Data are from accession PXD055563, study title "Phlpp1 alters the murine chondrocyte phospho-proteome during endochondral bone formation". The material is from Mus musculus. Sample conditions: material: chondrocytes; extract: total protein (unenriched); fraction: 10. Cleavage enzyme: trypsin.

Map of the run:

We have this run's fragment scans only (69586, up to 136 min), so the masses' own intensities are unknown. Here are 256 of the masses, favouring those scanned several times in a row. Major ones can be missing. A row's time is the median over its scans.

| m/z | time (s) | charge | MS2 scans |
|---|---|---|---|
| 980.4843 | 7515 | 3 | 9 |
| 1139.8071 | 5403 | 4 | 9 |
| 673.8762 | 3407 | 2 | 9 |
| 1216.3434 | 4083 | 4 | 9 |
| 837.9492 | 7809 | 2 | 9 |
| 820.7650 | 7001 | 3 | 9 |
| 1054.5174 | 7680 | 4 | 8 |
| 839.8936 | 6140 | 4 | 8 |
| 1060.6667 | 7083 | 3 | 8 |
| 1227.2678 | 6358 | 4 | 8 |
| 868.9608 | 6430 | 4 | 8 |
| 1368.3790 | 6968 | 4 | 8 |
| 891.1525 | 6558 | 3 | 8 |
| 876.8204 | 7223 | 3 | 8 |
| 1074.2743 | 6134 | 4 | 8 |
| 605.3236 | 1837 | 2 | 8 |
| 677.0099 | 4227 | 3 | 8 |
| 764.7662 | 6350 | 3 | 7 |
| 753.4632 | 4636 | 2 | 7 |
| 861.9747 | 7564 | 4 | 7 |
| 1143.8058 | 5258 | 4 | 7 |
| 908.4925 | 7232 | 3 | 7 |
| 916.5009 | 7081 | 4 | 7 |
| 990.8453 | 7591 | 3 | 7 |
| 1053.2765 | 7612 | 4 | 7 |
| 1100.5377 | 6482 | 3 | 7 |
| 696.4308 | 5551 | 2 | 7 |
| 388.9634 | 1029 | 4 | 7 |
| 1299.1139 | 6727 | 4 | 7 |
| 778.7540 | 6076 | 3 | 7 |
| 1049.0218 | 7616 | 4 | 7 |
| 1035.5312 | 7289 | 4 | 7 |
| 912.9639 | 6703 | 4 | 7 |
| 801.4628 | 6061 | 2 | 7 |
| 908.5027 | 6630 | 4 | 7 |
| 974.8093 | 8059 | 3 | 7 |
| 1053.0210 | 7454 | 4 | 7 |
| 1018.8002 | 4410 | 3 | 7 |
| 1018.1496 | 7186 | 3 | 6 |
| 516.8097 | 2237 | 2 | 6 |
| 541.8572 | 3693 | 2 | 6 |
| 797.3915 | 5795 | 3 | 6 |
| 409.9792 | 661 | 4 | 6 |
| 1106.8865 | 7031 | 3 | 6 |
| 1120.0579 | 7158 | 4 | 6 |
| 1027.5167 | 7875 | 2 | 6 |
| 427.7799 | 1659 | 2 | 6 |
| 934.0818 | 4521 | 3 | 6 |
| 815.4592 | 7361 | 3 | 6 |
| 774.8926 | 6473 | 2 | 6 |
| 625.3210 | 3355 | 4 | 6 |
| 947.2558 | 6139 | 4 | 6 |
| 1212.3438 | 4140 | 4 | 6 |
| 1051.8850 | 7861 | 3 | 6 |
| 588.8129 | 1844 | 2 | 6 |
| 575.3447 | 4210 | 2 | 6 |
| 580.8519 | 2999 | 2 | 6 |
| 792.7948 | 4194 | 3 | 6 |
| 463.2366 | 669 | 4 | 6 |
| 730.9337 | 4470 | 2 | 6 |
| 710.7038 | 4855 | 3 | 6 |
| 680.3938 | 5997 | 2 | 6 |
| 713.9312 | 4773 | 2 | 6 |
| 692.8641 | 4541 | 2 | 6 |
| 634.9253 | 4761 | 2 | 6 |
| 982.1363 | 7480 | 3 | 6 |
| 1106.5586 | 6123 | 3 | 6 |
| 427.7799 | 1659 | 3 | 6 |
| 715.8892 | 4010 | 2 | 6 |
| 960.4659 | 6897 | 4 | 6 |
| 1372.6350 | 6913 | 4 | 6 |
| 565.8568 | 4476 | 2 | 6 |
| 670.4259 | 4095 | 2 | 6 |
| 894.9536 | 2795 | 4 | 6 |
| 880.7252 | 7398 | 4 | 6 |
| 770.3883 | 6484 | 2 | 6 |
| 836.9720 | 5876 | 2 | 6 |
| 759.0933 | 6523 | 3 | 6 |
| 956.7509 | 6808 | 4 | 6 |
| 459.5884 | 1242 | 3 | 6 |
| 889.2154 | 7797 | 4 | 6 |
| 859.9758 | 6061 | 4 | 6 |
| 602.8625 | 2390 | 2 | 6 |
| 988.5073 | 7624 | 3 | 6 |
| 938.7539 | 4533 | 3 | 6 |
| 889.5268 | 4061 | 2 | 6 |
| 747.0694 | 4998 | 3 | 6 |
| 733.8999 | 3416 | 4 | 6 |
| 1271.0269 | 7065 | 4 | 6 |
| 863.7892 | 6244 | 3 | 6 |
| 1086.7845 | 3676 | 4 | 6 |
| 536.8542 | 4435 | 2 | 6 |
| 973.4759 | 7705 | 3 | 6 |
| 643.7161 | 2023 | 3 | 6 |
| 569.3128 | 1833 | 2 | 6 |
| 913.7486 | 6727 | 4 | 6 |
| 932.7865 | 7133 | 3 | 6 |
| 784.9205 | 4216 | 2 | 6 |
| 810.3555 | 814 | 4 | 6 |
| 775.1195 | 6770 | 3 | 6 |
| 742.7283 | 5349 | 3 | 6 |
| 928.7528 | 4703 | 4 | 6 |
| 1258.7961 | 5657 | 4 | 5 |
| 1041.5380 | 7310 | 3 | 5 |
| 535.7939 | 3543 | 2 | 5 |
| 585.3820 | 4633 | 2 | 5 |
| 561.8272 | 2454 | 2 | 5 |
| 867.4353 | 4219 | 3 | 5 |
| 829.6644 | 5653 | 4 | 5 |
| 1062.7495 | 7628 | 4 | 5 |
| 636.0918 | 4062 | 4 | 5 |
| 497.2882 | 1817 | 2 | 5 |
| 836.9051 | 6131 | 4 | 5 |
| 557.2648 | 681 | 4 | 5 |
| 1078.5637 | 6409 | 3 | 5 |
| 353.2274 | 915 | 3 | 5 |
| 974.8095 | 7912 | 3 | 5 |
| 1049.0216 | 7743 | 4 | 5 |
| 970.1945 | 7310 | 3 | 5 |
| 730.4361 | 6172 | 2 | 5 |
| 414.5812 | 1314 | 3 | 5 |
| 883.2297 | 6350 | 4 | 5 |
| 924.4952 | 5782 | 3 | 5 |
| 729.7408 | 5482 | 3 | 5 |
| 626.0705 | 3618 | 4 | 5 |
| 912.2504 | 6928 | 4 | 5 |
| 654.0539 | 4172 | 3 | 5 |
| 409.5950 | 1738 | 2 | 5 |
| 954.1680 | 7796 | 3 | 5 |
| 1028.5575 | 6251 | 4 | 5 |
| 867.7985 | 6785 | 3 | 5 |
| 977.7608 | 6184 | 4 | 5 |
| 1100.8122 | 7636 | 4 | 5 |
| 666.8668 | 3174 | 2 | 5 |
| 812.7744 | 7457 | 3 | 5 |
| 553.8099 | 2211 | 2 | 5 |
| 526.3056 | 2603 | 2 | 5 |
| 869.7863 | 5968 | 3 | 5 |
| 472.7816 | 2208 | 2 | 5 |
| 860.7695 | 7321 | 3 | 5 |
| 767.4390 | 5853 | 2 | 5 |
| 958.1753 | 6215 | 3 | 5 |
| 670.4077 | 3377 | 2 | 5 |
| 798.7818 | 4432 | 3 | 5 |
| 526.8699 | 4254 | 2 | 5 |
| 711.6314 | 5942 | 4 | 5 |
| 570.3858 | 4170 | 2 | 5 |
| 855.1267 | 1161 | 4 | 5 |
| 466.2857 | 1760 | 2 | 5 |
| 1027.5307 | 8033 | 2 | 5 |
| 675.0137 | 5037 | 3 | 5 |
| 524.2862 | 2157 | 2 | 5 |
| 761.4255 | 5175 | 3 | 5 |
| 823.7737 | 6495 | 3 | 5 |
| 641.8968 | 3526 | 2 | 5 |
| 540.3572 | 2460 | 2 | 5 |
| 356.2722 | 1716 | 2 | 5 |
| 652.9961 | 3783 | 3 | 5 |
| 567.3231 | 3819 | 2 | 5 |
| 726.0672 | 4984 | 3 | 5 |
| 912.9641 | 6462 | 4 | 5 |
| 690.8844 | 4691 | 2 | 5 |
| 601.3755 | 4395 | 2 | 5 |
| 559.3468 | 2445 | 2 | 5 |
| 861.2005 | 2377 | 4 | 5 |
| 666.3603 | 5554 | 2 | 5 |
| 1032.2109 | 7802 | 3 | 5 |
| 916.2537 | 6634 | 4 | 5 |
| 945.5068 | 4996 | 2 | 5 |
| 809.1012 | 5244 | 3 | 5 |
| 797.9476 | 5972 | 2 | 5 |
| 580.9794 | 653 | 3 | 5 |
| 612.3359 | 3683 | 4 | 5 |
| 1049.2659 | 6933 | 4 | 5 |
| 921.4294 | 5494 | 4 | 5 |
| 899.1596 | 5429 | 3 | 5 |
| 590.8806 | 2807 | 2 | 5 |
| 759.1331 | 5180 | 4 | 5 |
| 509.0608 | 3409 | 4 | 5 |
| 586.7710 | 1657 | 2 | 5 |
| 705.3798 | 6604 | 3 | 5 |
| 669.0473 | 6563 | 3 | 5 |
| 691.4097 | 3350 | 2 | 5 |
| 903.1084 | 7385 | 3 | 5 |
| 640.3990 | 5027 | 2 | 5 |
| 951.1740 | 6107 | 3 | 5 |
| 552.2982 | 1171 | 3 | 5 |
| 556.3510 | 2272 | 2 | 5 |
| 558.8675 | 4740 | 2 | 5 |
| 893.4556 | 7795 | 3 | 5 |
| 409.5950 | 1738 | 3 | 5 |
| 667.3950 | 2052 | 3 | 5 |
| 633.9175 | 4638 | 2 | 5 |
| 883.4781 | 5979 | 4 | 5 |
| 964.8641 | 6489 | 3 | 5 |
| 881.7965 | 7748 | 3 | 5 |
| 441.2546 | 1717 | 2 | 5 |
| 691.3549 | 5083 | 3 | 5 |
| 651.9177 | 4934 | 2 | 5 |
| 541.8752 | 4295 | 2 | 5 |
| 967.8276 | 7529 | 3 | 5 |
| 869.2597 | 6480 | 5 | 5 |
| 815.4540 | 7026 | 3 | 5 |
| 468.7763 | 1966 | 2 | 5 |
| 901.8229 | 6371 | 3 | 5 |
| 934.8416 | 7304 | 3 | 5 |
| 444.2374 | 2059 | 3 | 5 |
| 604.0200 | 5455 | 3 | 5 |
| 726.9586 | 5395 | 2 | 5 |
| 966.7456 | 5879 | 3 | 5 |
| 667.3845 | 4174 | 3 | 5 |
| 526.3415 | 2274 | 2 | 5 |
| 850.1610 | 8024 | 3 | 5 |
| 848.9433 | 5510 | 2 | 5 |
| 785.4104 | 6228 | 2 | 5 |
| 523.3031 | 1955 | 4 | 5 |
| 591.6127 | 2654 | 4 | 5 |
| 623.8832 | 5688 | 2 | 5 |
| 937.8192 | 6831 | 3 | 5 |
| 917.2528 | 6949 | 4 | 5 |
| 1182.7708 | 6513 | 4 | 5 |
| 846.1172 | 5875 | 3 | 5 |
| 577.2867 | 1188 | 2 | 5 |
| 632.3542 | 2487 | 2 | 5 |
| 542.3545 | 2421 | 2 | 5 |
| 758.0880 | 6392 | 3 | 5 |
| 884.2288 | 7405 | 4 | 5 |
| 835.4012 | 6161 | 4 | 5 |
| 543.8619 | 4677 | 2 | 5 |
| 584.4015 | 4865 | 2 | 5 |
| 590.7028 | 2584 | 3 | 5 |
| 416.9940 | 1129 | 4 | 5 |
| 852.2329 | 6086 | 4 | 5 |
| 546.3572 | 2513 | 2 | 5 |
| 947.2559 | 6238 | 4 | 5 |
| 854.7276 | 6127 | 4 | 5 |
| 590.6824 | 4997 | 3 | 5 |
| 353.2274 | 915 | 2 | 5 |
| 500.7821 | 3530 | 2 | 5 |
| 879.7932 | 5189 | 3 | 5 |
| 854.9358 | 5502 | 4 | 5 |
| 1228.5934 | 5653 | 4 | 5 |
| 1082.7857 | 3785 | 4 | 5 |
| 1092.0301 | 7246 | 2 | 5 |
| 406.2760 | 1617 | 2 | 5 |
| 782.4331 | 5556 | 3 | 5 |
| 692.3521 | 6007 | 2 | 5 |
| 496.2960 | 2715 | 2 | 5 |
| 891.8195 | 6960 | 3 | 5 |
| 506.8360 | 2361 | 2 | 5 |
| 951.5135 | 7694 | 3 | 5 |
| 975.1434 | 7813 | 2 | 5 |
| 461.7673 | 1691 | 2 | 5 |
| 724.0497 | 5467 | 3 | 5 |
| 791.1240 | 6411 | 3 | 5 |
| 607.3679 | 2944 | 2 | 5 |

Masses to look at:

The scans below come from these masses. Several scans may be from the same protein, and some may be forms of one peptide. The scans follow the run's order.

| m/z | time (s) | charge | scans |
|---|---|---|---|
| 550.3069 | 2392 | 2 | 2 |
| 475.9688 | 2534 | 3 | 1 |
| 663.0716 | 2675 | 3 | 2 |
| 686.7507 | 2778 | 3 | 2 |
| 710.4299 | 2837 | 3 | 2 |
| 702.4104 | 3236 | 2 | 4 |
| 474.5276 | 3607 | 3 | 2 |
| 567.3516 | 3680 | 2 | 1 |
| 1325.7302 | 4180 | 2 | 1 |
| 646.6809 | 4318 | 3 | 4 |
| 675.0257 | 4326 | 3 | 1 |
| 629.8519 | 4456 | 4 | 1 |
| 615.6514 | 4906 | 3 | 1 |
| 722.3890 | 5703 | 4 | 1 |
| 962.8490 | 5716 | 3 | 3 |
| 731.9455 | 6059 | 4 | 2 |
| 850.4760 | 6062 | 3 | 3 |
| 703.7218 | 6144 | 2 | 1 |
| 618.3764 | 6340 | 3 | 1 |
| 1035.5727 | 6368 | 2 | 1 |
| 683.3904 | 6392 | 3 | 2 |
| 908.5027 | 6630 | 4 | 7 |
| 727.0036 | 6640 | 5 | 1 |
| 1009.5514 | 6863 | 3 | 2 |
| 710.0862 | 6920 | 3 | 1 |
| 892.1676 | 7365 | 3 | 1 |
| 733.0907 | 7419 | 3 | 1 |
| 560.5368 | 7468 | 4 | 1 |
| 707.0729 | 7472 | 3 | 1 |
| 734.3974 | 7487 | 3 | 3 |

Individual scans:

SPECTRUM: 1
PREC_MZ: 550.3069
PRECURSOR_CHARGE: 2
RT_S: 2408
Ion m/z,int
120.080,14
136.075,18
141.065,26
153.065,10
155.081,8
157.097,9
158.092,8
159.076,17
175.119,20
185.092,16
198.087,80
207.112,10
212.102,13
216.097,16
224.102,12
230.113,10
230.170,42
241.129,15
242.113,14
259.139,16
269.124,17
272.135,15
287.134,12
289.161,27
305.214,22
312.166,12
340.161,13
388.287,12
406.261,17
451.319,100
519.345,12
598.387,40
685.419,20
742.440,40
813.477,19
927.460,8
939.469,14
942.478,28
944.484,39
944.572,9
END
Proposed sequence: GTGAAGSFK(tmtpro) (high, 99%)
Source protein: Histone H1.1 (H1-1, P43275)
Peak identities: 451.319 [y1] | 198.087 [b3-18] | 598.387 [y2] | 742.440 [y4] | 141.065 [b2-18] | 305.214 [cleaved tag] | 685.419 [y3] | 813.477 [y5] | 159.076 [b2] | 269.124 [b4-18] | 259.139 [a4] | 216.097 [b3] | 120.080 [immonium F] | 212.102 [internal-TGA-18] | 340.161 [b5-18] | 287.134 [b4] | 230.113 [internal-TGA]

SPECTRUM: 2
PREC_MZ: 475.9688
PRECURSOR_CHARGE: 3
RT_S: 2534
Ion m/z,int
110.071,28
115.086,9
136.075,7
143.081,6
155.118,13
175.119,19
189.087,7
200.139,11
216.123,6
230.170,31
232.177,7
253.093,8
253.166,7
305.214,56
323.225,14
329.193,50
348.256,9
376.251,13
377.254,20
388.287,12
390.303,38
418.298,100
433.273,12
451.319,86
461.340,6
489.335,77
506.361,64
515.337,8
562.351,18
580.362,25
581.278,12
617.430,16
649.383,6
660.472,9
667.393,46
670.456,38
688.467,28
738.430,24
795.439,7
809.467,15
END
Proposed sequence: IAK(tmtpro)AASEK(tmtpro) (high, 99%)
Source protein: Alpha-enolase (Eno1, P17182)
Peak identities: 451.319 [y1] | 305.214 [cleaved tag] | 667.393 [y3] | 670.456 [b4-18] | 688.467 [b4] | 580.362 [y2] | 738.430 [y4] | 562.351 [y2-18] | 617.430 [b3] | 809.467 [y5] | 660.472 [a4] | 649.383 [y3-18]

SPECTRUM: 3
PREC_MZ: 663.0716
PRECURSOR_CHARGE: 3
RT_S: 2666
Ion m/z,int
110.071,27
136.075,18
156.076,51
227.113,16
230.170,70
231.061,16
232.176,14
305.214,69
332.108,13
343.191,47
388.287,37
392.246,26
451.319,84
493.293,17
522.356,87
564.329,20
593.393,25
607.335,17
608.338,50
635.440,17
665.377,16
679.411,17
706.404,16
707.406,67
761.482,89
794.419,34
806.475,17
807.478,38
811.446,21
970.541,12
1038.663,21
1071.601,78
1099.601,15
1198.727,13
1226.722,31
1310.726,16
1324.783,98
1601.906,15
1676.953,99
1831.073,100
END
Proposed sequence: (tmtpro)-STATEK(tmtpro)PAAAK(tmtpro) (high, 99%)
Source protein: Histone H1.1 (H1-1, P43275)
Peak identities: 761.482 [y5] | 522.356 [y2] | 451.319 [y1] | 305.214 [cleaved tag] | 794.419 [b5] | 1226.722 [b6] | 392.246 [b1] | 593.393 [y3] | 564.329 [b3] | 493.293 [b2] | 665.377 [b4] | 1198.727 [a6]

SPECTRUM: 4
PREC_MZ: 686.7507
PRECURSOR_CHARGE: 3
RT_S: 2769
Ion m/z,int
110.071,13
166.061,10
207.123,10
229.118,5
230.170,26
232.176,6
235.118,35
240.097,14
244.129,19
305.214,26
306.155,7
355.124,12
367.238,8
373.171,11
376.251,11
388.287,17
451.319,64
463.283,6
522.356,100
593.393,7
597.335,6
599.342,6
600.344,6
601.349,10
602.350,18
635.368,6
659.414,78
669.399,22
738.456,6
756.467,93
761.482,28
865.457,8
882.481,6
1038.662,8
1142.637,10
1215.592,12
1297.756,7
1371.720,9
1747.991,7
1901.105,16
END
Relative to scan 3, the neutral mass is about 71.04 Da heavier. Shared peaks include that scan's y1, y2, y3 and y5. Shifted by that mass: scan 3's b1 to 463.283 (b2 here), b3 to 635.368 (b4 here), b5 to 865.457 (b6 here), b6 to 1297.756 (b7 here).
Proposed sequence: (tmtpro)-ASTATEK(tmtpro)PAAAK(tmtpro) (high, 99%)
Source protein: Histone H1.1 (H1-1, P43275)
Peak identities: 522.356 [y2] | 451.319 [y1] | 761.482 [y5] | 305.214 [cleaved tag] | 376.251 [b1] | 865.457 [b6] | 1297.756 [b7] | 593.393 [y3] | 463.283 [b2] | 635.368 [b4]

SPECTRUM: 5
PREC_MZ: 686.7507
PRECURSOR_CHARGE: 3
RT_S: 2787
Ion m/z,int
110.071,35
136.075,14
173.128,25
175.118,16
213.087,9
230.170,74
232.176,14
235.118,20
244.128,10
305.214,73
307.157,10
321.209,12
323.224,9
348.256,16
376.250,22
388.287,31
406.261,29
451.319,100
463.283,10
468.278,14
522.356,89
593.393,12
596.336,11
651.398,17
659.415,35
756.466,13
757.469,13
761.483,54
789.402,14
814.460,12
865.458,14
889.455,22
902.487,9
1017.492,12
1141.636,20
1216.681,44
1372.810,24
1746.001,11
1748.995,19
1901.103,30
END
Same precursor as scan 4 and at about the same time. The peaks in common include that scan's b1, b2, b6, y1, y2, y3 and y5.
Proposed sequence: (tmtpro)-ASTATEK(tmtpro)PAAAK(tmtpro) (high, 99%)
Source protein: Histone H1.1 (H1-1, P43275)
Peak identities: 451.319 [y1] | 522.356 [y2] | 305.214 [cleaved tag] | 761.483 [y5] | 376.250 [b1] | 348.256 [a1] | 865.458 [b6] | 593.393 [y3] | 463.283 [b2]

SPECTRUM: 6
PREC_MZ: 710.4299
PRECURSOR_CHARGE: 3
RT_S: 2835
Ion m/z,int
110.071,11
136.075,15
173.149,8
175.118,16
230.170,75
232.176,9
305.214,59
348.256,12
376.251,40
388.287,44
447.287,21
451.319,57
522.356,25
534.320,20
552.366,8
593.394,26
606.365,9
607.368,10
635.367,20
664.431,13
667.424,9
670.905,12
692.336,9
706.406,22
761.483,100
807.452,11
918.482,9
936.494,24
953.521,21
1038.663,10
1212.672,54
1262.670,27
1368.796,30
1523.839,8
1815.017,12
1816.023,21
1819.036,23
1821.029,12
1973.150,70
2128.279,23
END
Compared with scan 4, the neutral mass is about 71.04 Da heavier. Shared peaks include that scan's b1, y1, y2, y3 and y5. Shifted by that mass: that scan's b2 to 534.320 (b3 here), b4 to 706.406 (b5 here), b6 to 936.494 (b7 here), b7 to 1368.796 (b8 here).
Proposed sequence: (tmtpro)-AASTATEK(tmtpro)PAAAK(tmtpro) (high, 99%)
Source protein: Histone H1.1 (H1-1, P43275)
Peak identities: 761.483 [y5] | 305.214 [cleaved tag] | 451.319 [y1] | 376.251 [b1] | 1368.796 [b8] | 593.394 [y3] | 522.356 [y2] | 936.494 [b7] | 706.406 [b5] | 447.287 [b2] | 534.320 [b3] | 635.367 [b4] | 664.431 [y4] | 348.256 [a1] | 807.452 [b6] | 607.368 [a4] | 918.482 [b7-18]

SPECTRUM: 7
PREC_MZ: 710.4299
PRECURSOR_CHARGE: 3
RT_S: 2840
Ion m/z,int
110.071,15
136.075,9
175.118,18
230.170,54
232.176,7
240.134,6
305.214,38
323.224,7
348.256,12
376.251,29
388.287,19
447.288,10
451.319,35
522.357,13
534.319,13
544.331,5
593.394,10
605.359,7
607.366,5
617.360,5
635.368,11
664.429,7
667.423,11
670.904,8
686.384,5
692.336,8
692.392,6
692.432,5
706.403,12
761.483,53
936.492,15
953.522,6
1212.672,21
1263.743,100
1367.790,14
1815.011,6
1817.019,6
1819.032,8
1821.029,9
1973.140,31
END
The same precursor as scan 6 and at about the same time. Shared peaks include scan 6's b4, b5, b7, y1, y2, y3, y4 and y5.
Proposed sequence: (tmtpro)-AASTATEK(tmtpro)PAAAK(tmtpro) (high, 99%)
Source protein: Histone H1.1 (H1-1, P43275)
Peak identities: 761.483 [y5] | 305.214 [cleaved tag] | 451.319 [y1] | 376.251 [b1] | 936.492 [b7] | 522.357 [y2] | 534.319 [b3] | 706.403 [b5] | 348.256 [a1] | 635.368 [b4] | 593.394 [y3] | 447.288 [b2] | 664.429 [y4] | 240.134 [internal-PAA] | 617.360 [b4-18]

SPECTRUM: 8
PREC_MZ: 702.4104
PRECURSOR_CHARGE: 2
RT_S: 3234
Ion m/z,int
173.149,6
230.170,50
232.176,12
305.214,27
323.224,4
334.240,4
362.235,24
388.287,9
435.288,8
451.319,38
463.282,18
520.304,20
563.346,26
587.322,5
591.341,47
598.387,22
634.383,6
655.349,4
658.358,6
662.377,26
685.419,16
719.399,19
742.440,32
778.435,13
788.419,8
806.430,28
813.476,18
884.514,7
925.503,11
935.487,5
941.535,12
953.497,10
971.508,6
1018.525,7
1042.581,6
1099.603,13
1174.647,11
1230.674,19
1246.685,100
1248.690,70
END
Relative to scan 1, this peptide measures about 304.21 Da heavier. Recurring here: scan 1's y1, y2, y3, y4 and y5. Moved by the same mass: that scan's b2 to 463.282, b3 to 520.304, b4 to 591.341.
Proposed sequence: (tmtpro)-GTGAAGSFK(tmtpro) (high, 99%)
Source protein: Histone H1.1 (H1-1, P43275)
Peak identities: 591.341 [b4] | 451.319 [y1] | 742.440 [y4] | 806.430 [b7] | 305.214 [cleaved tag] | 662.377 [b5] | 563.346 [a4] | 362.235 [b1] | 598.387 [y2] | 520.304 [b3] | 719.399 [b6] | 813.476 [y5] | 463.282 [b2] | 685.419 [y3] | 778.435 [a7] | 941.535 [y7] | 925.503 [a8] | 953.497 [b8] | 435.288 [a2] | 788.419 [b7-18] | 884.514 [y6] | 634.383 [a5] | 1042.581 [y8] | 935.487 [b8-18] | 334.240 [a1]

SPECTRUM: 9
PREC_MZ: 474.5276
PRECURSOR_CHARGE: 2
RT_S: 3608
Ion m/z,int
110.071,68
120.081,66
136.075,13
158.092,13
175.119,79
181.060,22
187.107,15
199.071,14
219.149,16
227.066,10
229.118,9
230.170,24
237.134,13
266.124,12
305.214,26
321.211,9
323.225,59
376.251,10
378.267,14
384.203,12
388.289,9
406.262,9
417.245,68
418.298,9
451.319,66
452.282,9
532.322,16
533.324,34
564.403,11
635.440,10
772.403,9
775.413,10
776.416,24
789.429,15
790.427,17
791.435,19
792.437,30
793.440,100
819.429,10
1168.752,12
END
Proposed sequence: unknown

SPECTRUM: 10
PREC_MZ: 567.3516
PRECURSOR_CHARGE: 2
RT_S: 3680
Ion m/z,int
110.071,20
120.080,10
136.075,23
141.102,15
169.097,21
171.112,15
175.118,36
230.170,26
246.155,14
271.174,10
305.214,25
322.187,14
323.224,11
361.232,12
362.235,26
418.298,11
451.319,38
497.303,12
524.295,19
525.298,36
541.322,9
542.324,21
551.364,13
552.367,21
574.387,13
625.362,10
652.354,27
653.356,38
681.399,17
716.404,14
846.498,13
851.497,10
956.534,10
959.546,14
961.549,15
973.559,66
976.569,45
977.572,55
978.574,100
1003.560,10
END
Proposed sequence: (tmtpro)-LGVTGNIR (fairly high, 90%)
Source protein: Protein kinase C delta type (Prkcd, P28867)
Peak identities: 175.118 [y1] | 305.214 [cleaved tag] | 716.404 [y7] | 846.498 [b6] | 574.387 [b3] | 418.298 [b1] | 271.174 [y2-17]

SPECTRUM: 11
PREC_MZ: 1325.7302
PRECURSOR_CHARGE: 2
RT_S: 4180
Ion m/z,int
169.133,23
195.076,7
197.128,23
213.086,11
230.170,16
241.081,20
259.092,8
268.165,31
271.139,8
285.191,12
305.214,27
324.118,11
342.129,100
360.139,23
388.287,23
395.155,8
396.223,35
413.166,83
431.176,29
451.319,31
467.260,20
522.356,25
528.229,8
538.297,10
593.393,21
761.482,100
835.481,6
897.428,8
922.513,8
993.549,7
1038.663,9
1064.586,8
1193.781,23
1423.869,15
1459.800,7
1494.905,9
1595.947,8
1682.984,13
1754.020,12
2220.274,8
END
Relative to scan 6, this peptide measures about 521.18 Da heavier. The peaks in common include scan 6's y1, y2, y3 and y5. Moved by the same mass: that scan's b1 to 897.428 (b9 here).
Proposed sequence: (ac)-SETAPVAQAASTATEK(tmtpro)PAAAK(tmtpro) (high, 99%)
Source protein: Histone H1.1 (H1-1, P43275)
Peak identities: 761.482 [y5] | 342.129 [b3-18] | 413.166 [b4-18] | 396.223 [internal-PVAQ] | 268.165 [internal-APV] | 451.319 [y1] | 431.176 [b4] | 305.214 [cleaved tag] | 522.356 [y2] | 360.139 [b3] | 1193.781 [y6] | 169.133 [internal-PV-28] | 197.128 [internal-PV] | 593.393 [y3] | 467.260 [internal-PVAQA] | 241.081 [b2-18] | 1423.869 [y8] | 1682.984 [y11] | 1754.020 [y12] | 538.297 [internal-PVAQAA] | 1494.905 [y9] | 528.229 [b5] | 1595.947 [y10] | 2220.274 [y17] | 897.428 [b9] | 271.139 [internal-AQA] | 259.092 [b2]

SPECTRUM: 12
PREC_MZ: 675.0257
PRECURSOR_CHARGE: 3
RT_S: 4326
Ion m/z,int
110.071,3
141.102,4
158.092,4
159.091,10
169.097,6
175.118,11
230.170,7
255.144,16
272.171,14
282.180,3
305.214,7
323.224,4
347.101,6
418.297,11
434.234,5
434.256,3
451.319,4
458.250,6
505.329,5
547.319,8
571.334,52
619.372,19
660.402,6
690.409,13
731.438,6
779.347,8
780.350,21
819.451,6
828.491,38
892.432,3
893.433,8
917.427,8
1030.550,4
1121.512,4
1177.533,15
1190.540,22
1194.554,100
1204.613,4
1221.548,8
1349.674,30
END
Proposed sequence: (tmtpro)-LSNAESSSDPAILSTAR (high, 99%)
Source protein: CST complex subunit STN1 (Stn1, Q8K2X3)
Peak identities: 828.491 [y8] | 619.372 [b3] | 690.409 [b4] | 175.118 [y1] | 418.297 [b1] | 547.319 [y5] | 305.214 [cleaved tag] | 819.451 [b5] | 731.438 [y7] | 660.402 [y6] | 434.234 [y4] | 505.329 [b2] | 1204.613 [y12] | 158.092 [y1-17] | 1030.550 [y10] | 282.180 [internal-PAI]

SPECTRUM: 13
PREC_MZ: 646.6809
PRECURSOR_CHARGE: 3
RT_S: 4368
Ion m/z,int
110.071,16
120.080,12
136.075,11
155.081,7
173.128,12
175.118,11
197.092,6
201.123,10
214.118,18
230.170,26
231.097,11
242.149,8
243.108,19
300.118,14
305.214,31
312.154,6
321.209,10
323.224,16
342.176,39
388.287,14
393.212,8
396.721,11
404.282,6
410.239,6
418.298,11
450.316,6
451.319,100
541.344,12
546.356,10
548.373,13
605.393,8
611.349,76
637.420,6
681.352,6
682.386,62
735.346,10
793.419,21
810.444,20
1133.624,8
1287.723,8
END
Proposed sequence: VNQIGSVTESLQAC(cam)K(tmtpro) (low, 60%); VNQIGSVTESIQAC(cam)K(tmtpro) (very low, 30%)
Source protein: Alpha-enolase (Eno1, P17182) (or a close relative)
Peak identities (best match): 451.319 [y1] | 611.349 [y2] | 682.386 [y3] | 342.176 [b3] | 305.214 [cleaved tag] | 793.419 [y4-17] | 810.444 [y4] | 243.108 [internal-NQ] | 214.118 [b2] | 173.128 [internal-VT-28] | 231.097 [internal-TE] | 201.123 [internal-VT] | 242.149 [internal-QI] | 681.352 [b7-17] | 197.092 [b2-17]

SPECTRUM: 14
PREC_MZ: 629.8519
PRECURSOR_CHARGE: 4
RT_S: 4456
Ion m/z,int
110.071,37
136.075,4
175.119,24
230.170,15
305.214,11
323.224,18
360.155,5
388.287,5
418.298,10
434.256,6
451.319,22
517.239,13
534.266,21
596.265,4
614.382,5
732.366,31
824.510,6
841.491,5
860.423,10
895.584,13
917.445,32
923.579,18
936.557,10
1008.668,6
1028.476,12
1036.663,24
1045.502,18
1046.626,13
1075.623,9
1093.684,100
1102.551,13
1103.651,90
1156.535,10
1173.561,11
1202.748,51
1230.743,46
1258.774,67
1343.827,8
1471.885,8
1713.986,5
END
Proposed sequence: not identified

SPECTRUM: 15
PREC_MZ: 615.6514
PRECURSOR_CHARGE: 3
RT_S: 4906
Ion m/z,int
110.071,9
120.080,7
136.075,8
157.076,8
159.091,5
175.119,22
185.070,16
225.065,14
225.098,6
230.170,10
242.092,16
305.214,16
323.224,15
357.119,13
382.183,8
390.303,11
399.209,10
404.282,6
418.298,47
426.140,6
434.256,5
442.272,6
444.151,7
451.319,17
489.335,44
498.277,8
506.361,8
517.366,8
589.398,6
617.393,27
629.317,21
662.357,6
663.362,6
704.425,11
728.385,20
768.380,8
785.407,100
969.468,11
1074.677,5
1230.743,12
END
Proposed sequence: (tmtpro)-LAQSN(-nh3)GW(ox)GVMVSHR (medium, 75%)
Source protein: Alpha-enolase (Eno1, P17182) (or a close relative), if the peptide is right
Peak identities: 785.407 [y7] | 418.298 [b1] | 489.335 [b2] | 617.393 [b3] | 175.119 [y1] | 629.317 [y5] | 728.385 [y6] | 305.214 [cleaved tag] | 357.119 [internal-N(-nh3)GW(ox)] | 969.468 [y8-18] | 704.425 [b4] | 390.303 [a1] | 399.209 [y3] | 110.071 [immonium H] | 498.277 [y4] | 382.183 [y3-17] | 768.380 [y7-17] | 444.151 [internal-SN(-nh3)GW(ox)] | 589.398 [a3] | 225.098 [internal-SH] | 159.091 [immonium W]

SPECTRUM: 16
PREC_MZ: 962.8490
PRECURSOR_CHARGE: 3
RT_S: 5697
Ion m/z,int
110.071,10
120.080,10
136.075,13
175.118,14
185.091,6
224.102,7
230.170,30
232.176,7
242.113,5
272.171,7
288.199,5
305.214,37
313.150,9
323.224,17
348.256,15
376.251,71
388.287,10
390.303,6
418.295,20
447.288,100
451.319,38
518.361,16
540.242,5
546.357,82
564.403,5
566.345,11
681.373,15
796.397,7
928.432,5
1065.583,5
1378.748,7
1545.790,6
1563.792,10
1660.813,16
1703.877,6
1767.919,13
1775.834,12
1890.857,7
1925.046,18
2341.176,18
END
Proposed sequence: (tmtpro)-AAVPSGASTGIYEALELRDN(deam)DK(tmtpro) (fairly high, 90%)
Source protein: Alpha-enolase (Eno1, P17182)
Peak identities: 447.288 [b2] | 546.357 [b3] | 376.251 [b1] | 451.319 [y1] | 305.214 [cleaved tag] | 2341.176 [y19] | 518.361 [a3] | 681.373 [y3] | 348.256 [a1] | 136.075 [immonium Y] | 566.345 [y2] | 313.150 [internal-PSGA] | 796.397 [y4] | 1378.748 [y9] | 224.102 [internal-PSG-18] | 185.091 [internal-PS] | 242.113 [internal-PSG] | 1065.583 [y6]

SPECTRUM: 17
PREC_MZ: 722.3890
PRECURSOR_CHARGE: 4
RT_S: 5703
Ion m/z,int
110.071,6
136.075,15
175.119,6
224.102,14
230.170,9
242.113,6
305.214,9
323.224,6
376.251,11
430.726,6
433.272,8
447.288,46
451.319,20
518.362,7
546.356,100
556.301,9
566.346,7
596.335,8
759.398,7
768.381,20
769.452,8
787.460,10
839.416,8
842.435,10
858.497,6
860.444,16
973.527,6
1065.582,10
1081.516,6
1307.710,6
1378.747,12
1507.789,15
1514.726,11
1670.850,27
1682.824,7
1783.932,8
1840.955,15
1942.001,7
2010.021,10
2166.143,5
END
The same neutral mass as scan 16, at another charge and at about the same time. The peaks in common include that scan's b1, b2, b3, y1, y2, y6 and y9.
Proposed sequence: (tmtpro)-AAVPSGASTGIYEALELRDN(deam)DK(tmtpro) (fairly high, 95%)
Source protein: Alpha-enolase (Eno1, P17182)
Peak identities: 546.356 [b3] | 447.288 [b2] | 1670.850 [y11] | 451.319 [y1] | 136.075 [immonium Y] | 1507.789 [y10] | 1840.955 [y13] | 224.102 [internal-PSG-18] | 1378.747 [y9] | 376.251 [b1] | 787.460 [b6] | 1065.582 [y6] | 305.214 [cleaved tag] | 1783.932 [y12] | 769.452 [b6-18] | 518.362 [a3] | 566.346 [y2] | 1942.001 [y14] | 242.113 [internal-PSG] | 858.497 [b7] | 1307.710 [y8]

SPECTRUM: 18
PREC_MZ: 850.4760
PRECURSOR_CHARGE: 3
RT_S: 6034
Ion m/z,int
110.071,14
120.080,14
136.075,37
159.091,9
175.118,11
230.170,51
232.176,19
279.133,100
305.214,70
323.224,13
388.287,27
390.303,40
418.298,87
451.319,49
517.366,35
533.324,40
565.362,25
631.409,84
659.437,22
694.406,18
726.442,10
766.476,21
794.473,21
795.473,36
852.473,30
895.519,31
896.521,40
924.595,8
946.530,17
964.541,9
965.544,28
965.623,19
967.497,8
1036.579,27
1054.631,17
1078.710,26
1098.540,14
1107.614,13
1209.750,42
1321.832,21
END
Proposed sequence: (tmtpro)-IDK(tmtpro)LMIEMDGTENK(tmtpro) (high, 99%)
Source protein: Alpha-enolase (Eno1, P17182)
Peak identities: 418.298 [b1] | 305.214 [cleaved tag] | 451.319 [y1] | 1209.750 [b5] | 390.303 [a1] | 533.324 [b2] | 852.473 [y5] | 1078.710 [b4] | 565.362 [y2] | 965.623 [b3] | 694.406 [y3] | 1098.540 [y7] | 726.442 [b7^2] | 967.497 [y6]

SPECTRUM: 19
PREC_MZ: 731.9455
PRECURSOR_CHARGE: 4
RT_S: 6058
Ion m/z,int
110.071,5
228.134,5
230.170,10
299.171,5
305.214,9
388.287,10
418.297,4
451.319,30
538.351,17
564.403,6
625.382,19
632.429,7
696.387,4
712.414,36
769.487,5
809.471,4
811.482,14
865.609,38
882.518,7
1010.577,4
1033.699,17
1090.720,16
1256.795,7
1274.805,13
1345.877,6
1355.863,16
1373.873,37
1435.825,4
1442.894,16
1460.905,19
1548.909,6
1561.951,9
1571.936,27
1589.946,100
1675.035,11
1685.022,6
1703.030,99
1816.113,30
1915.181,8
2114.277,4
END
Proposed sequence: K(tmtpro)K(tmtpro)PAGPSVSELIVQAVSSSK(tmtpro) (high, 99%)
Source protein: Histone H1.1 (H1-1, P43275)
Peak identities: 1589.946 [b10] | 1703.030 [b11] | 865.609 [b2] | 1373.873 [b8] | 712.414 [y4] | 451.319 [y1] | 1816.113 [b12] | 1571.936 [b10-18] | 625.382 [y3] | 1460.905 [b9] | 538.351 [y2] | 1033.699 [b4] | 1442.894 [b9-18] | 1355.863 [b8-18] | 1090.720 [b5] | 811.482 [y5] | 1274.805 [b7] | 1675.035 [a11] | 305.214 [cleaved tag] | 1561.951 [a10] | 1915.181 [b13] | 882.518 [y6] | 1256.795 [b7-18] | 1685.022 [b11-18] | 1345.877 [a8] | 228.134 [internal-VQ] | 299.171 [internal-VQA] | 2114.277 [b15] | 1010.577 [y7]

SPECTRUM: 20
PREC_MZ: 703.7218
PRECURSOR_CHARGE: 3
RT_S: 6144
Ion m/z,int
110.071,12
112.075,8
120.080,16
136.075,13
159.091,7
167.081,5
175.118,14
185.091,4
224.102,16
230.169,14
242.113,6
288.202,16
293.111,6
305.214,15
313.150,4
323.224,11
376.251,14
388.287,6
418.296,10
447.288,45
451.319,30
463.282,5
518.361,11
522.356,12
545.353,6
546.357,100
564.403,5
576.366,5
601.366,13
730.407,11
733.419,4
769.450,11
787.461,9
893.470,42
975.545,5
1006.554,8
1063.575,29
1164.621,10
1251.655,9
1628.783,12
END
Compared with scan 16, this peptide measures about 777.38 Da lighter. The peaks in common include that scan's b1, b2 and b3. Moved by the same mass: scan 16's y6 to 288.202 (y2 here), y9 to 601.366 (y5 here).
Proposed sequence: (tmtpro)-AAVPSGASTGIYEALELR (high, 99%)
Source protein: Alpha-enolase (Eno1, P17182) (or a close relative)
Peak identities: 546.357 [b3] | 447.288 [b2] | 893.470 [y7] | 1063.575 [y9] | 224.102 [internal-PSG-18] | 288.202 [y2] | 305.214 [cleaved tag] | 376.251 [b1] | 175.118 [y1] | 136.075 [immonium Y] | 601.366 [y5] | 769.450 [b6-18] | 730.407 [y6] | 518.361 [a3] | 1164.621 [y10] | 1251.655 [y11] | 787.461 [b6] | 1006.554 [y8] | 293.111 [internal-YE] | 242.113 [internal-PSG] | 167.081 [internal-PS-18] | 313.150 [internal-PSGA] | 185.091 [internal-PS]

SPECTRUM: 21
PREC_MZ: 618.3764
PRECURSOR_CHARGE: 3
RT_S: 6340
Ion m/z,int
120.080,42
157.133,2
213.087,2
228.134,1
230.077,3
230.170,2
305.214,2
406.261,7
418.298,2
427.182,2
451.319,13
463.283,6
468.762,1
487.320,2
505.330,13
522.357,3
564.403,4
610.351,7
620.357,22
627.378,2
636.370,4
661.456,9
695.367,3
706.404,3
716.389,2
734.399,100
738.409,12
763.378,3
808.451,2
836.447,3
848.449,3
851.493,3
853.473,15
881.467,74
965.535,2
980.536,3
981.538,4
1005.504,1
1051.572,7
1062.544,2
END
Proposed sequence: (tmtpro)-SAFQINLNPLK(tmtpro) (high, 99%)
Source protein: Synaptophysin-like protein 1 (Sypl1, O09117)
Peak identities: 120.080 [immonium F] | 451.319 [y1] | 738.409 [b4] | 661.456 [y3] | 610.351 [b3] | 463.283 [b2] | 564.403 [y2] | 851.493 [b5] | 965.535 [b6] | 305.214 [cleaved tag]

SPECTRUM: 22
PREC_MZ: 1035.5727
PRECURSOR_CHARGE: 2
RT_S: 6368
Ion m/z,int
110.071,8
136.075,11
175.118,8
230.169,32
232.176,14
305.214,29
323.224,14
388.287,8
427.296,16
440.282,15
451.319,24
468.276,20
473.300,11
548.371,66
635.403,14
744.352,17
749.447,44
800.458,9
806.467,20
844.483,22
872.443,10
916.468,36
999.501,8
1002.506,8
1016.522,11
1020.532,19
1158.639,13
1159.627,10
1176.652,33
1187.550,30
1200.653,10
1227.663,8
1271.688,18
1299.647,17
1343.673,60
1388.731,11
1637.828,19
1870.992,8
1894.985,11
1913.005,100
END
Proposed sequence: (tmtpro)-YITPDQLADLYK(tmtpro) and a sodium ion in place of a proton (+21.982 Da), position not fixed by the fragments (low, 40%)
Source protein: Alpha-enolase (Eno1, P17182), if the peptide is right
Peak identities: 1343.673 [b9] | 1176.652 [y7] | 305.214 [cleaved tag] | 451.319 [y1] | 468.276 [b1] | 440.282 [a1] | 1158.639 [y7-18] | 136.075 [immonium Y] | 1388.731 [y9] | 1159.627 [y7-17]

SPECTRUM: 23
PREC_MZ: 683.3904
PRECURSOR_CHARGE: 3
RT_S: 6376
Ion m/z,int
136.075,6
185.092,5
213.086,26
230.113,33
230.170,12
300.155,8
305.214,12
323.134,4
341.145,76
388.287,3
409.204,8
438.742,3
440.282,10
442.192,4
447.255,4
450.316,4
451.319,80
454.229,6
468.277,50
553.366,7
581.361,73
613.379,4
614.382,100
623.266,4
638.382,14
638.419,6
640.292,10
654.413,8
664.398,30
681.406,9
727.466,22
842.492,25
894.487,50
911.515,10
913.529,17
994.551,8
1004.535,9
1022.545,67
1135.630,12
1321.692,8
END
Proposed sequence: (tmtpro)-YITPDQLADLYK(tmtpro) (high, 99%)
Source protein: Alpha-enolase (Eno1, P17182)
Peak identities: 614.382 [y2] | 451.319 [y1] | 341.145 [internal-PDQ] | 581.361 [b2] | 1022.545 [b6] | 468.277 [b1] | 894.487 [b5] | 664.398 [b3-18] | 213.086 [internal-PD] | 842.492 [y4] | 727.466 [y3] | 913.529 [y5] | 305.214 [cleaved tag] | 1135.630 [b7] | 440.282 [a1] | 640.292 [internal-PDQLAD] | 1004.535 [b6-18] | 300.155 [internal-LAD] | 654.413 [a3] | 994.551 [a6] | 1321.692 [b9] | 553.366 [a2] | 454.229 [internal-PDQL] | 136.075 [immonium Y] | 185.092 [internal-PD-28] | 442.192 [internal-TPDQ]

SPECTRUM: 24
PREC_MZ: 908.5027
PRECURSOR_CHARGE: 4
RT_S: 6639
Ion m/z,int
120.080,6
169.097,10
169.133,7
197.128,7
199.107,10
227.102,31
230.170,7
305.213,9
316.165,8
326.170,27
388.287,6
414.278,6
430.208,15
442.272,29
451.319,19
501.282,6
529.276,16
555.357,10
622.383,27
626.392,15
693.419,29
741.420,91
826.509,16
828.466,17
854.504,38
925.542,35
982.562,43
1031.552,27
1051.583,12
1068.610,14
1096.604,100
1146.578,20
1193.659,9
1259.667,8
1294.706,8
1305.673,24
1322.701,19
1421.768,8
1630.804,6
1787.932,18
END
Proposed sequence: (tmtpro)-HIADLAGNPEVILPVPAFNVIN(deam)GGSHAGNK(tmtpro) (high, 99%)
Source protein: Alpha-enolase (Eno1, P17182)
Peak identities: 1096.604 [b8] | 741.420 [b4] | 982.562 [b7] | 854.504 [b5] | 925.542 [b6] | 227.102 [internal-PE] | 442.272 [b1] | 693.419 [y4] | 326.170 [internal-PEV] | 622.383 [y3] | 1031.552 [y8] | 1305.673 [b10-17] | 1146.578 [y9] | 451.319 [y1] | 1322.701 [b10] | 1787.932 [y15] | 529.276 [internal-PAFNV] | 826.509 [a5] | 430.208 [internal-PAFN] | 626.392 [b3] | 1068.610 [a8] | 199.107 [internal-PE-28] | 555.357 [b2] | 169.097 [internal-PA] | 1193.659 [b9] | 305.213 [cleaved tag] | 316.165 [internal-PAF] | 1294.706 [a10] | 1259.667 [y10] | 1421.768 [b11] | 197.128 [internal-PV] | 169.133 [internal-PV-28] | 120.080 [immonium F] | 414.278 [a1]

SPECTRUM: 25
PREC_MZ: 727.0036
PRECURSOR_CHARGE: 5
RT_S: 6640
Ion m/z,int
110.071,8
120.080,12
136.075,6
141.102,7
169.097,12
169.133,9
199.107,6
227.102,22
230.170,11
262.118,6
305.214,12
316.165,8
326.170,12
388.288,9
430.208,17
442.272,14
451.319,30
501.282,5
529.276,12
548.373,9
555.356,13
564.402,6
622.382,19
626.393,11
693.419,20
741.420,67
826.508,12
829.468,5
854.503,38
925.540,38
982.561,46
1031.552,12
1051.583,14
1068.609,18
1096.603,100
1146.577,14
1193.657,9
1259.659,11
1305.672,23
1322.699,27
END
The same neutral mass as scan 24, in a different charge state and at about the same time. The peaks in common include that scan's b9, b10, y1, y3, y4, y8, y9 and y10.
Proposed sequence: (tmtpro)-HIADLAGNPEVILPVPAFNVIN(deam)GGSHAGNK(tmtpro) (high, 98%)
Source protein: Alpha-enolase (Eno1, P17182)
Peak identities: 1096.603 [b8] | 741.420 [b4] | 982.561 [b7] | 854.503 [b5] | 925.540 [b6] | 451.319 [y1] | 1322.699 [b10] | 1305.672 [b10-17] | 227.102 [internal-PE] | 693.419 [y4] | 622.382 [y3] | 1068.609 [a8] | 430.208 [internal-PAFN] | 1146.577 [y9] | 442.272 [b1] | 555.356 [b2] | 529.276 [internal-PAFNV] | 1031.552 [y8] | 326.170 [internal-PEV] | 120.080 [immonium F] | 826.508 [a5] | 305.214 [cleaved tag] | 169.097 [internal-PA] | 626.393 [b3] | 1259.659 [y10] | 1193.657 [b9] | 110.071 [immonium H] | 316.165 [internal-PAF] | 141.102 [internal-PA-28] | 199.107 [internal-PE-28] | 262.118 [internal-FN]

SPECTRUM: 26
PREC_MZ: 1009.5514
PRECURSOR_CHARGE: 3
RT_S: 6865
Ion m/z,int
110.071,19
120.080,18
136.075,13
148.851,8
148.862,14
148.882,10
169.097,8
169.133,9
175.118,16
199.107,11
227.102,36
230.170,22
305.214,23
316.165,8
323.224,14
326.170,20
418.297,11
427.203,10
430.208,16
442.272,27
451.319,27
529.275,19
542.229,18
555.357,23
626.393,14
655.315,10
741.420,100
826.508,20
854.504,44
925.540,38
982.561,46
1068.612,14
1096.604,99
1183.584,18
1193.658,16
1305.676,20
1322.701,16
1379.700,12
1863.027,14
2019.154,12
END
Compared with scan 25, this peptide measures about 604.35 Da lighter. The peaks in common include scan 25's b3, b4, b5, b6, b7, b8, b9 and b10. Moved by the same mass: that scan's y9 to 542.229 (y6 here), y10 to 655.315 (y7 here).
Proposed sequence: (tmtpro)-HIADLAGNPEVILPVPAFNVINGGSHA (high, 99%)
Source protein: Alpha-enolase (Eno1, P17182)
Peak identities: 741.420 [b4] | 1096.604 [b8] | 982.561 [b7] | 854.504 [b5] | 925.540 [b6] | 227.102 [internal-PE] | 442.272 [b1] | 555.357 [b2] | 305.214 [cleaved tag] | 326.170 [internal-PEV] | 1305.676 [b10-17] | 826.508 [a5] | 110.071 [immonium H] | 529.275 [internal-PAFNV] | 120.080 [immonium F] | 542.229 [y6] | 1183.584 [y12] | 1322.701 [b10] | 1193.658 [b9] | 430.208 [internal-PAFN] | 1068.612 [a8] | 626.393 [b3] | 1379.700 [y14] | 199.107 [internal-PE-28] | 655.315 [y7] | 169.097 [internal-PA] | 316.165 [internal-PAF]

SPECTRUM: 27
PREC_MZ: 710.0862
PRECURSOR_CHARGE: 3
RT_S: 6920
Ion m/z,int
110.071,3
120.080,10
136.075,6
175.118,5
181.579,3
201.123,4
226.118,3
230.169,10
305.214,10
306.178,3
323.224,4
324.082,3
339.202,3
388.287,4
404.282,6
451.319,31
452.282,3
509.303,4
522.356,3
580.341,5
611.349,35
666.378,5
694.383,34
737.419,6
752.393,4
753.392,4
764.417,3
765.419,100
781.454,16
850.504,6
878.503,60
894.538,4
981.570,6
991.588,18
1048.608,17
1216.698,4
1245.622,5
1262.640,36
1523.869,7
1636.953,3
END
Proposed sequence: (tmtpro)-FGANAILGVSLAVC(cam)K(tmtpro) (high, 99%)
Source protein: Alpha-enolase (Eno1, P17182) (or a close relative)
Peak identities: 765.419 [b5] | 878.503 [b6] | 611.349 [y2] | 694.383 [b4] | 451.319 [y1] | 991.588 [b7] | 1048.608 [b8] | 781.454 [y4] | 120.080 [immonium F] | 305.214 [cleaved tag] | 850.504 [a6] | 981.570 [y6] | 580.341 [b3] | 1216.698 [b10-18] | 509.303 [b2] | 894.538 [y5] | 201.123 [internal-SL] | 452.282 [b1] | 306.178 [y2^2]

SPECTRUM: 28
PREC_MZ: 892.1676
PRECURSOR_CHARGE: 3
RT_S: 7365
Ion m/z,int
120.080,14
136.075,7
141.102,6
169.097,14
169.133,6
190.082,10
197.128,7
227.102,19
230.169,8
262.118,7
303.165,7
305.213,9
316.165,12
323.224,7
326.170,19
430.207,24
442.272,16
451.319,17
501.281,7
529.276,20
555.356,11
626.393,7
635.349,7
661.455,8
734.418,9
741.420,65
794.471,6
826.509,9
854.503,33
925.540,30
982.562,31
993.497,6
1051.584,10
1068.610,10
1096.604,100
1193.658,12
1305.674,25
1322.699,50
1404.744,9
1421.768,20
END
Relative to scan 26, this peptide measures about 352.15 Da lighter. The peaks in common include scan 26's b3, b4, b5, b6, b7, b8, b9 and b10. Shifted by that mass: that scan's y6 to 190.082 (y2 here), y7 to 303.165 (y3 here).
Proposed sequence: (tmtpro)-HIADLAGNPEVILPVPAFNVING (high, 99%)
Source protein: Alpha-enolase (Eno1, P17182)
Peak identities: 1096.604 [b8] | 741.420 [b4] | 1322.699 [b10] | 854.503 [b5] | 982.562 [b7] | 925.540 [b6] | 1305.674 [b10-17] | 430.207 [internal-PAFN] | 1421.768 [b11] | 529.276 [internal-PAFNV] | 326.170 [internal-PEV] | 227.102 [internal-PE] | 442.272 [b1] | 169.097 [internal-PA] | 120.080 [immonium F] | 1193.658 [b9] | 316.165 [internal-PAF] | 555.356 [b2] | 1068.610 [a8] | 190.082 [y2] | 826.509 [a5] | 1404.744 [b11-17] | 305.213 [cleaved tag] | 262.118 [internal-FN] | 626.393 [b3] | 197.128 [internal-PV] | 303.165 [y3] | 169.133 [internal-PV-28] | 141.102 [internal-PA-28]

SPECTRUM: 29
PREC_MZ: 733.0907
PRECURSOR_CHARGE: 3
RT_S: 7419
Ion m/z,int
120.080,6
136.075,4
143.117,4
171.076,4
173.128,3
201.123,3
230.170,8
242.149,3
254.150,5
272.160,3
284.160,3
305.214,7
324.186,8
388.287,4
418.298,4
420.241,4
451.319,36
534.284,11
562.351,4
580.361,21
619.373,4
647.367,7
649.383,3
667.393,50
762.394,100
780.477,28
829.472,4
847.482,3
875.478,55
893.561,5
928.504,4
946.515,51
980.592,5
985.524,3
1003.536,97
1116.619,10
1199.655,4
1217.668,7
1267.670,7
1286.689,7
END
Proposed sequence: (tmtpro)-DNLDLAGLTSLLSEK(tmtpro) (high, 99%)
Source protein: CST complex subunit STN1 (Stn1, Q8K2X3)
Peak identities: 762.394 [b4] | 1003.536 [b7] | 875.478 [b5] | 946.515 [b6] | 667.393 [y3] | 451.319 [y1] | 780.477 [y4] | 580.361 [y2] | 534.284 [b2] | 1116.619 [b8] | 305.214 [cleaved tag] | 1217.668 [b9] | 647.367 [b3] | 1286.689 [b10-18] | 254.150 [internal-GLT-18] | 893.561 [y5] | 980.592 [y6] | 1199.655 [b9-18] | 619.373 [a3] | 420.241 [b1] | 562.351 [y2-18] | 928.504 [b6-18] | 649.383 [y3-18] | 201.123 [internal-SL] | 242.149 [internal-LAG] | 847.482 [a5] | 173.128 [internal-SL-28] | 985.524 [b7-18] | 272.160 [internal-GLT]

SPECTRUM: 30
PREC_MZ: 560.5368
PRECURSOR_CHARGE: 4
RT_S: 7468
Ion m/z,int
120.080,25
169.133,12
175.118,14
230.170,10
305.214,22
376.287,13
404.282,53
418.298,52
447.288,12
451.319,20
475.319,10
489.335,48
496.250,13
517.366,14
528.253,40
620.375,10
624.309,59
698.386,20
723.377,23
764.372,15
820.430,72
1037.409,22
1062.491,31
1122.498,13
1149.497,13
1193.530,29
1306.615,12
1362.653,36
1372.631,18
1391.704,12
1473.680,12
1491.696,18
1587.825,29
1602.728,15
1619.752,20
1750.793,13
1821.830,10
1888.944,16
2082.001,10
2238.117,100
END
Proposed sequence: (tmtpro)-LAMQEFMILPVGASSFR and a calcium ion in place of two protons (+37.947 Da), position not fixed by the fragments (fairly high, 90%)
Source protein: Alpha-enolase (Eno1, P17182)
Peak identities: 820.430 [y8] | 624.309 [y6] | 418.298 [b1] | 489.335 [b2] | 1062.491 [b6] | 1193.530 [b7] | 120.080 [immonium F] | 723.377 [y7] | 305.214 [cleaved tag] | 1619.752 [y14] | 1491.696 [y13] | 1602.728 [y14-17] | 175.118 [y1] | 496.250 [y4] | 1750.793 [y15] | 1473.680 [y13-18] | 1306.615 [b8] | 1821.830 [y16] | 620.375 [b3]

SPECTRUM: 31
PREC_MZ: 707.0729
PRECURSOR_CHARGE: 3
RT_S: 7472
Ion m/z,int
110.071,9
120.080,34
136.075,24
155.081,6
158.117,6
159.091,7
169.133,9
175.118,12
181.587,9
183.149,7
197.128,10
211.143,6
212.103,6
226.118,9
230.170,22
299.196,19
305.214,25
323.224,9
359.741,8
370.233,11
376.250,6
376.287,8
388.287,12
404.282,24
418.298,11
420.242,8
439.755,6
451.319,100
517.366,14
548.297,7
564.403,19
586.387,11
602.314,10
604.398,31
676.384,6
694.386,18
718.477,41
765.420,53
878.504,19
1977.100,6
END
Proposed sequence: (tmtpro)-FGANAILGVSLAVC(triox)K(tmtpro) (low, 40%)
Source protein: Alpha-enolase (Eno1, P17182) (or a close relative), if the peptide is right
Peak identities: 451.319 [y1] | 765.420 [b5] | 120.080 [immonium F] | 305.214 [cleaved tag] | 878.504 [b6] | 694.386 [b4] | 602.314 [y2]

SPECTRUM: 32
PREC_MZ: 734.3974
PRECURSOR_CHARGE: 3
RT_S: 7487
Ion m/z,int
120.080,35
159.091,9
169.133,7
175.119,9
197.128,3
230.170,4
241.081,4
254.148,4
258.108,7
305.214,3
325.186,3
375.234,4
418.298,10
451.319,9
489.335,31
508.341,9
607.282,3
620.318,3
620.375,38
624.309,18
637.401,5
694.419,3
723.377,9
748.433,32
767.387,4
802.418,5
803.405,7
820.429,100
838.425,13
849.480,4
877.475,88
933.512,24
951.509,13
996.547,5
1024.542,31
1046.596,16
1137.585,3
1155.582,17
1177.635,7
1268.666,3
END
Against scan 30, the neutral mass is about 37.95 Da lighter. Recurring here: scan 30's b1, b2, b3, y1, y6, y7 and y8. Shifted by that mass: that scan's b6 to 1024.542, b7 to 1155.582, b8 to 1268.666.
Proposed sequence: (tmtpro)-LAMQEFMILPVGASSFR (high, 99%)
Source protein: Alpha-enolase (Eno1, P17182)
Peak identities: 820.429 [y8] | 877.475 [b5] | 620.375 [b3] | 120.080 [immonium F] | 748.433 [b4] | 489.335 [b2] | 1024.542 [b6] | 933.512 [y9] | 624.309 [y6] | 1155.582 [b7] | 1046.596 [y10] | 418.298 [b1] | 723.377 [y7] | 175.119 [y1] | 169.133 [internal-PV-28] | 803.405 [y8-17] | 1177.635 [y11] | 258.108 [internal-QE] | 996.547 [a6] | 802.418 [y8-18] | 849.480 [a5] | 254.148 [internal-PVG] | 305.214 [cleaved tag] | 325.186 [internal-PVGA] | 1268.666 [b8] | 197.128 [internal-PV] | 607.282 [y6-17]

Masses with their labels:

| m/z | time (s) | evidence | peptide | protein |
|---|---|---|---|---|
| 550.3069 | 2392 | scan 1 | GTGAAGSFK(tmtpro) | H1-1 |
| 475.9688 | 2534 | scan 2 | IAK(tmtpro)AASEK(tmtpro) | Eno1 |
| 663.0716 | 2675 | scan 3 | (tmtpro)-STATEK(tmtpro)PAAAK(tmtpro) | H1-1 |
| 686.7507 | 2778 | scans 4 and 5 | (tmtpro)-ASTATEK(tmtpro)PAAAK(tmtpro) | H1-1 |
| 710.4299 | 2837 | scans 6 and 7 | (tmtpro)-AASTATEK(tmtpro)PAAAK(tmtpro) | H1-1 |
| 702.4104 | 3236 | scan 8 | (tmtpro)-GTGAAGSFK(tmtpro) | H1-1 |
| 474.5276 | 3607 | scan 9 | not assigned | - |
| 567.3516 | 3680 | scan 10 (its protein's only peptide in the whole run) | (tmtpro)-LGVTGNIR | Prkcd (rests on one peptide) |
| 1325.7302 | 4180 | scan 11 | (ac)-SETAPVAQAASTATEK(tmtpro)PAAAK(tmtpro) | H1-1 |
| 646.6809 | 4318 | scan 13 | VNQIGSVTESLQAC(cam)K(tmtpro) (I or L uncertain) | Eno1 (or a close relative) |
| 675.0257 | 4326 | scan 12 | (tmtpro)-LSNAESSSDPAILSTAR | Stn1 |
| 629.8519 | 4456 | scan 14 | not assigned | - |
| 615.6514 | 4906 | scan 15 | (tmtpro)-LAQSN(-nh3)GW(ox)GVMVSHR (uncertain) | Eno1 (or a close relative), if the peptide is right |
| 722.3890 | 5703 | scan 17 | (tmtpro)-AAVPSGASTGIYEALELRDN(deam)DK(tmtpro) | Eno1 |
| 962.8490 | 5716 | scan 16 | (tmtpro)-AAVPSGASTGIYEALELRDN(deam)DK(tmtpro) | Eno1 |
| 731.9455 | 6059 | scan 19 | K(tmtpro)K(tmtpro)PAGPSVSELIVQAVSSSK(tmtpro) | H1-1 |
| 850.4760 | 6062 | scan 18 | (tmtpro)-IDK(tmtpro)LMIEMDGTENK(tmtpro) | Eno1 |
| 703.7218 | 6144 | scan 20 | (tmtpro)-AAVPSGASTGIYEALELR | Eno1 (or a close relative) |
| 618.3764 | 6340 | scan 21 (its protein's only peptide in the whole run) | (tmtpro)-SAFQINLNPLK(tmtpro) | Sypl1 (rests on one peptide) |
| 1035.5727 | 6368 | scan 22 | (tmtpro)-YITPDQLADLYK(tmtpro) plus a sodium ion in place of a proton (+21.982 Da), site not determined (only a guess) | Eno1, if the peptide is right |
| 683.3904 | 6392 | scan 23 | (tmtpro)-YITPDQLADLYK(tmtpro) | Eno1 |
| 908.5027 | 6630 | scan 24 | (tmtpro)-HIADLAGNPEVILPVPAFNVIN(deam)GGSHAGNK(tmtpro) | Eno1 |
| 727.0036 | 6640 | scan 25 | (tmtpro)-HIADLAGNPEVILPVPAFNVIN(deam)GGSHAGNK(tmtpro) | Eno1 |
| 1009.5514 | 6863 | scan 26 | (tmtpro)-HIADLAGNPEVILPVPAFNVINGGSHA | Eno1 |
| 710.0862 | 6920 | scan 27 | (tmtpro)-FGANAILGVSLAVC(cam)K(tmtpro) | Eno1 (or a close relative) |
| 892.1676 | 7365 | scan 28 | (tmtpro)-HIADLAGNPEVILPVPAFNVING | Eno1 |
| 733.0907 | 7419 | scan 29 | (tmtpro)-DNLDLAGLTSLLSEK(tmtpro) | Stn1 |
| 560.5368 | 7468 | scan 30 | (tmtpro)-LAMQEFMILPVGASSFR, carrying a calcium ion in place of two protons (+37.947 Da) at an undetermined site | Eno1 |
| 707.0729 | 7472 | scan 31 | (tmtpro)-FGANAILGVSLAVC(triox)K(tmtpro) (only a guess) | Eno1 (or a close relative), if the peptide is right |
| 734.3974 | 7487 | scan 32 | (tmtpro)-LAMQEFMILPVGASSFR | Eno1 |

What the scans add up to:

- Scans 1, 3, 4, 5, 6, 7, 8, 11 and 19: 6 peptides of Histone H1.1 (H1-1, P43275). These scans cover residues 2-22, 35-54 and 100-108 of its 213 residues.
- Scans 2, 13, 16, 17, 18, 20, 23, 24, 25, 26, 27, 28, 30 and 32: 11 peptides of Alpha-enolase (Eno1, P17182). These scans cover residues 33-54, 90-103, 106-120, 133-179, 270-281, 328-335 and 344-358 of its 434 residues. 3 of the peptides could also come from a close relative. Scans 15, 22 and 31 may belong here too.
- Scans 12 and 29: 2 peptides of CST complex subunit STN1 (Stn1, Q8K2X3). These scans cover residues 99-115 and 207-221 of its 378 residues.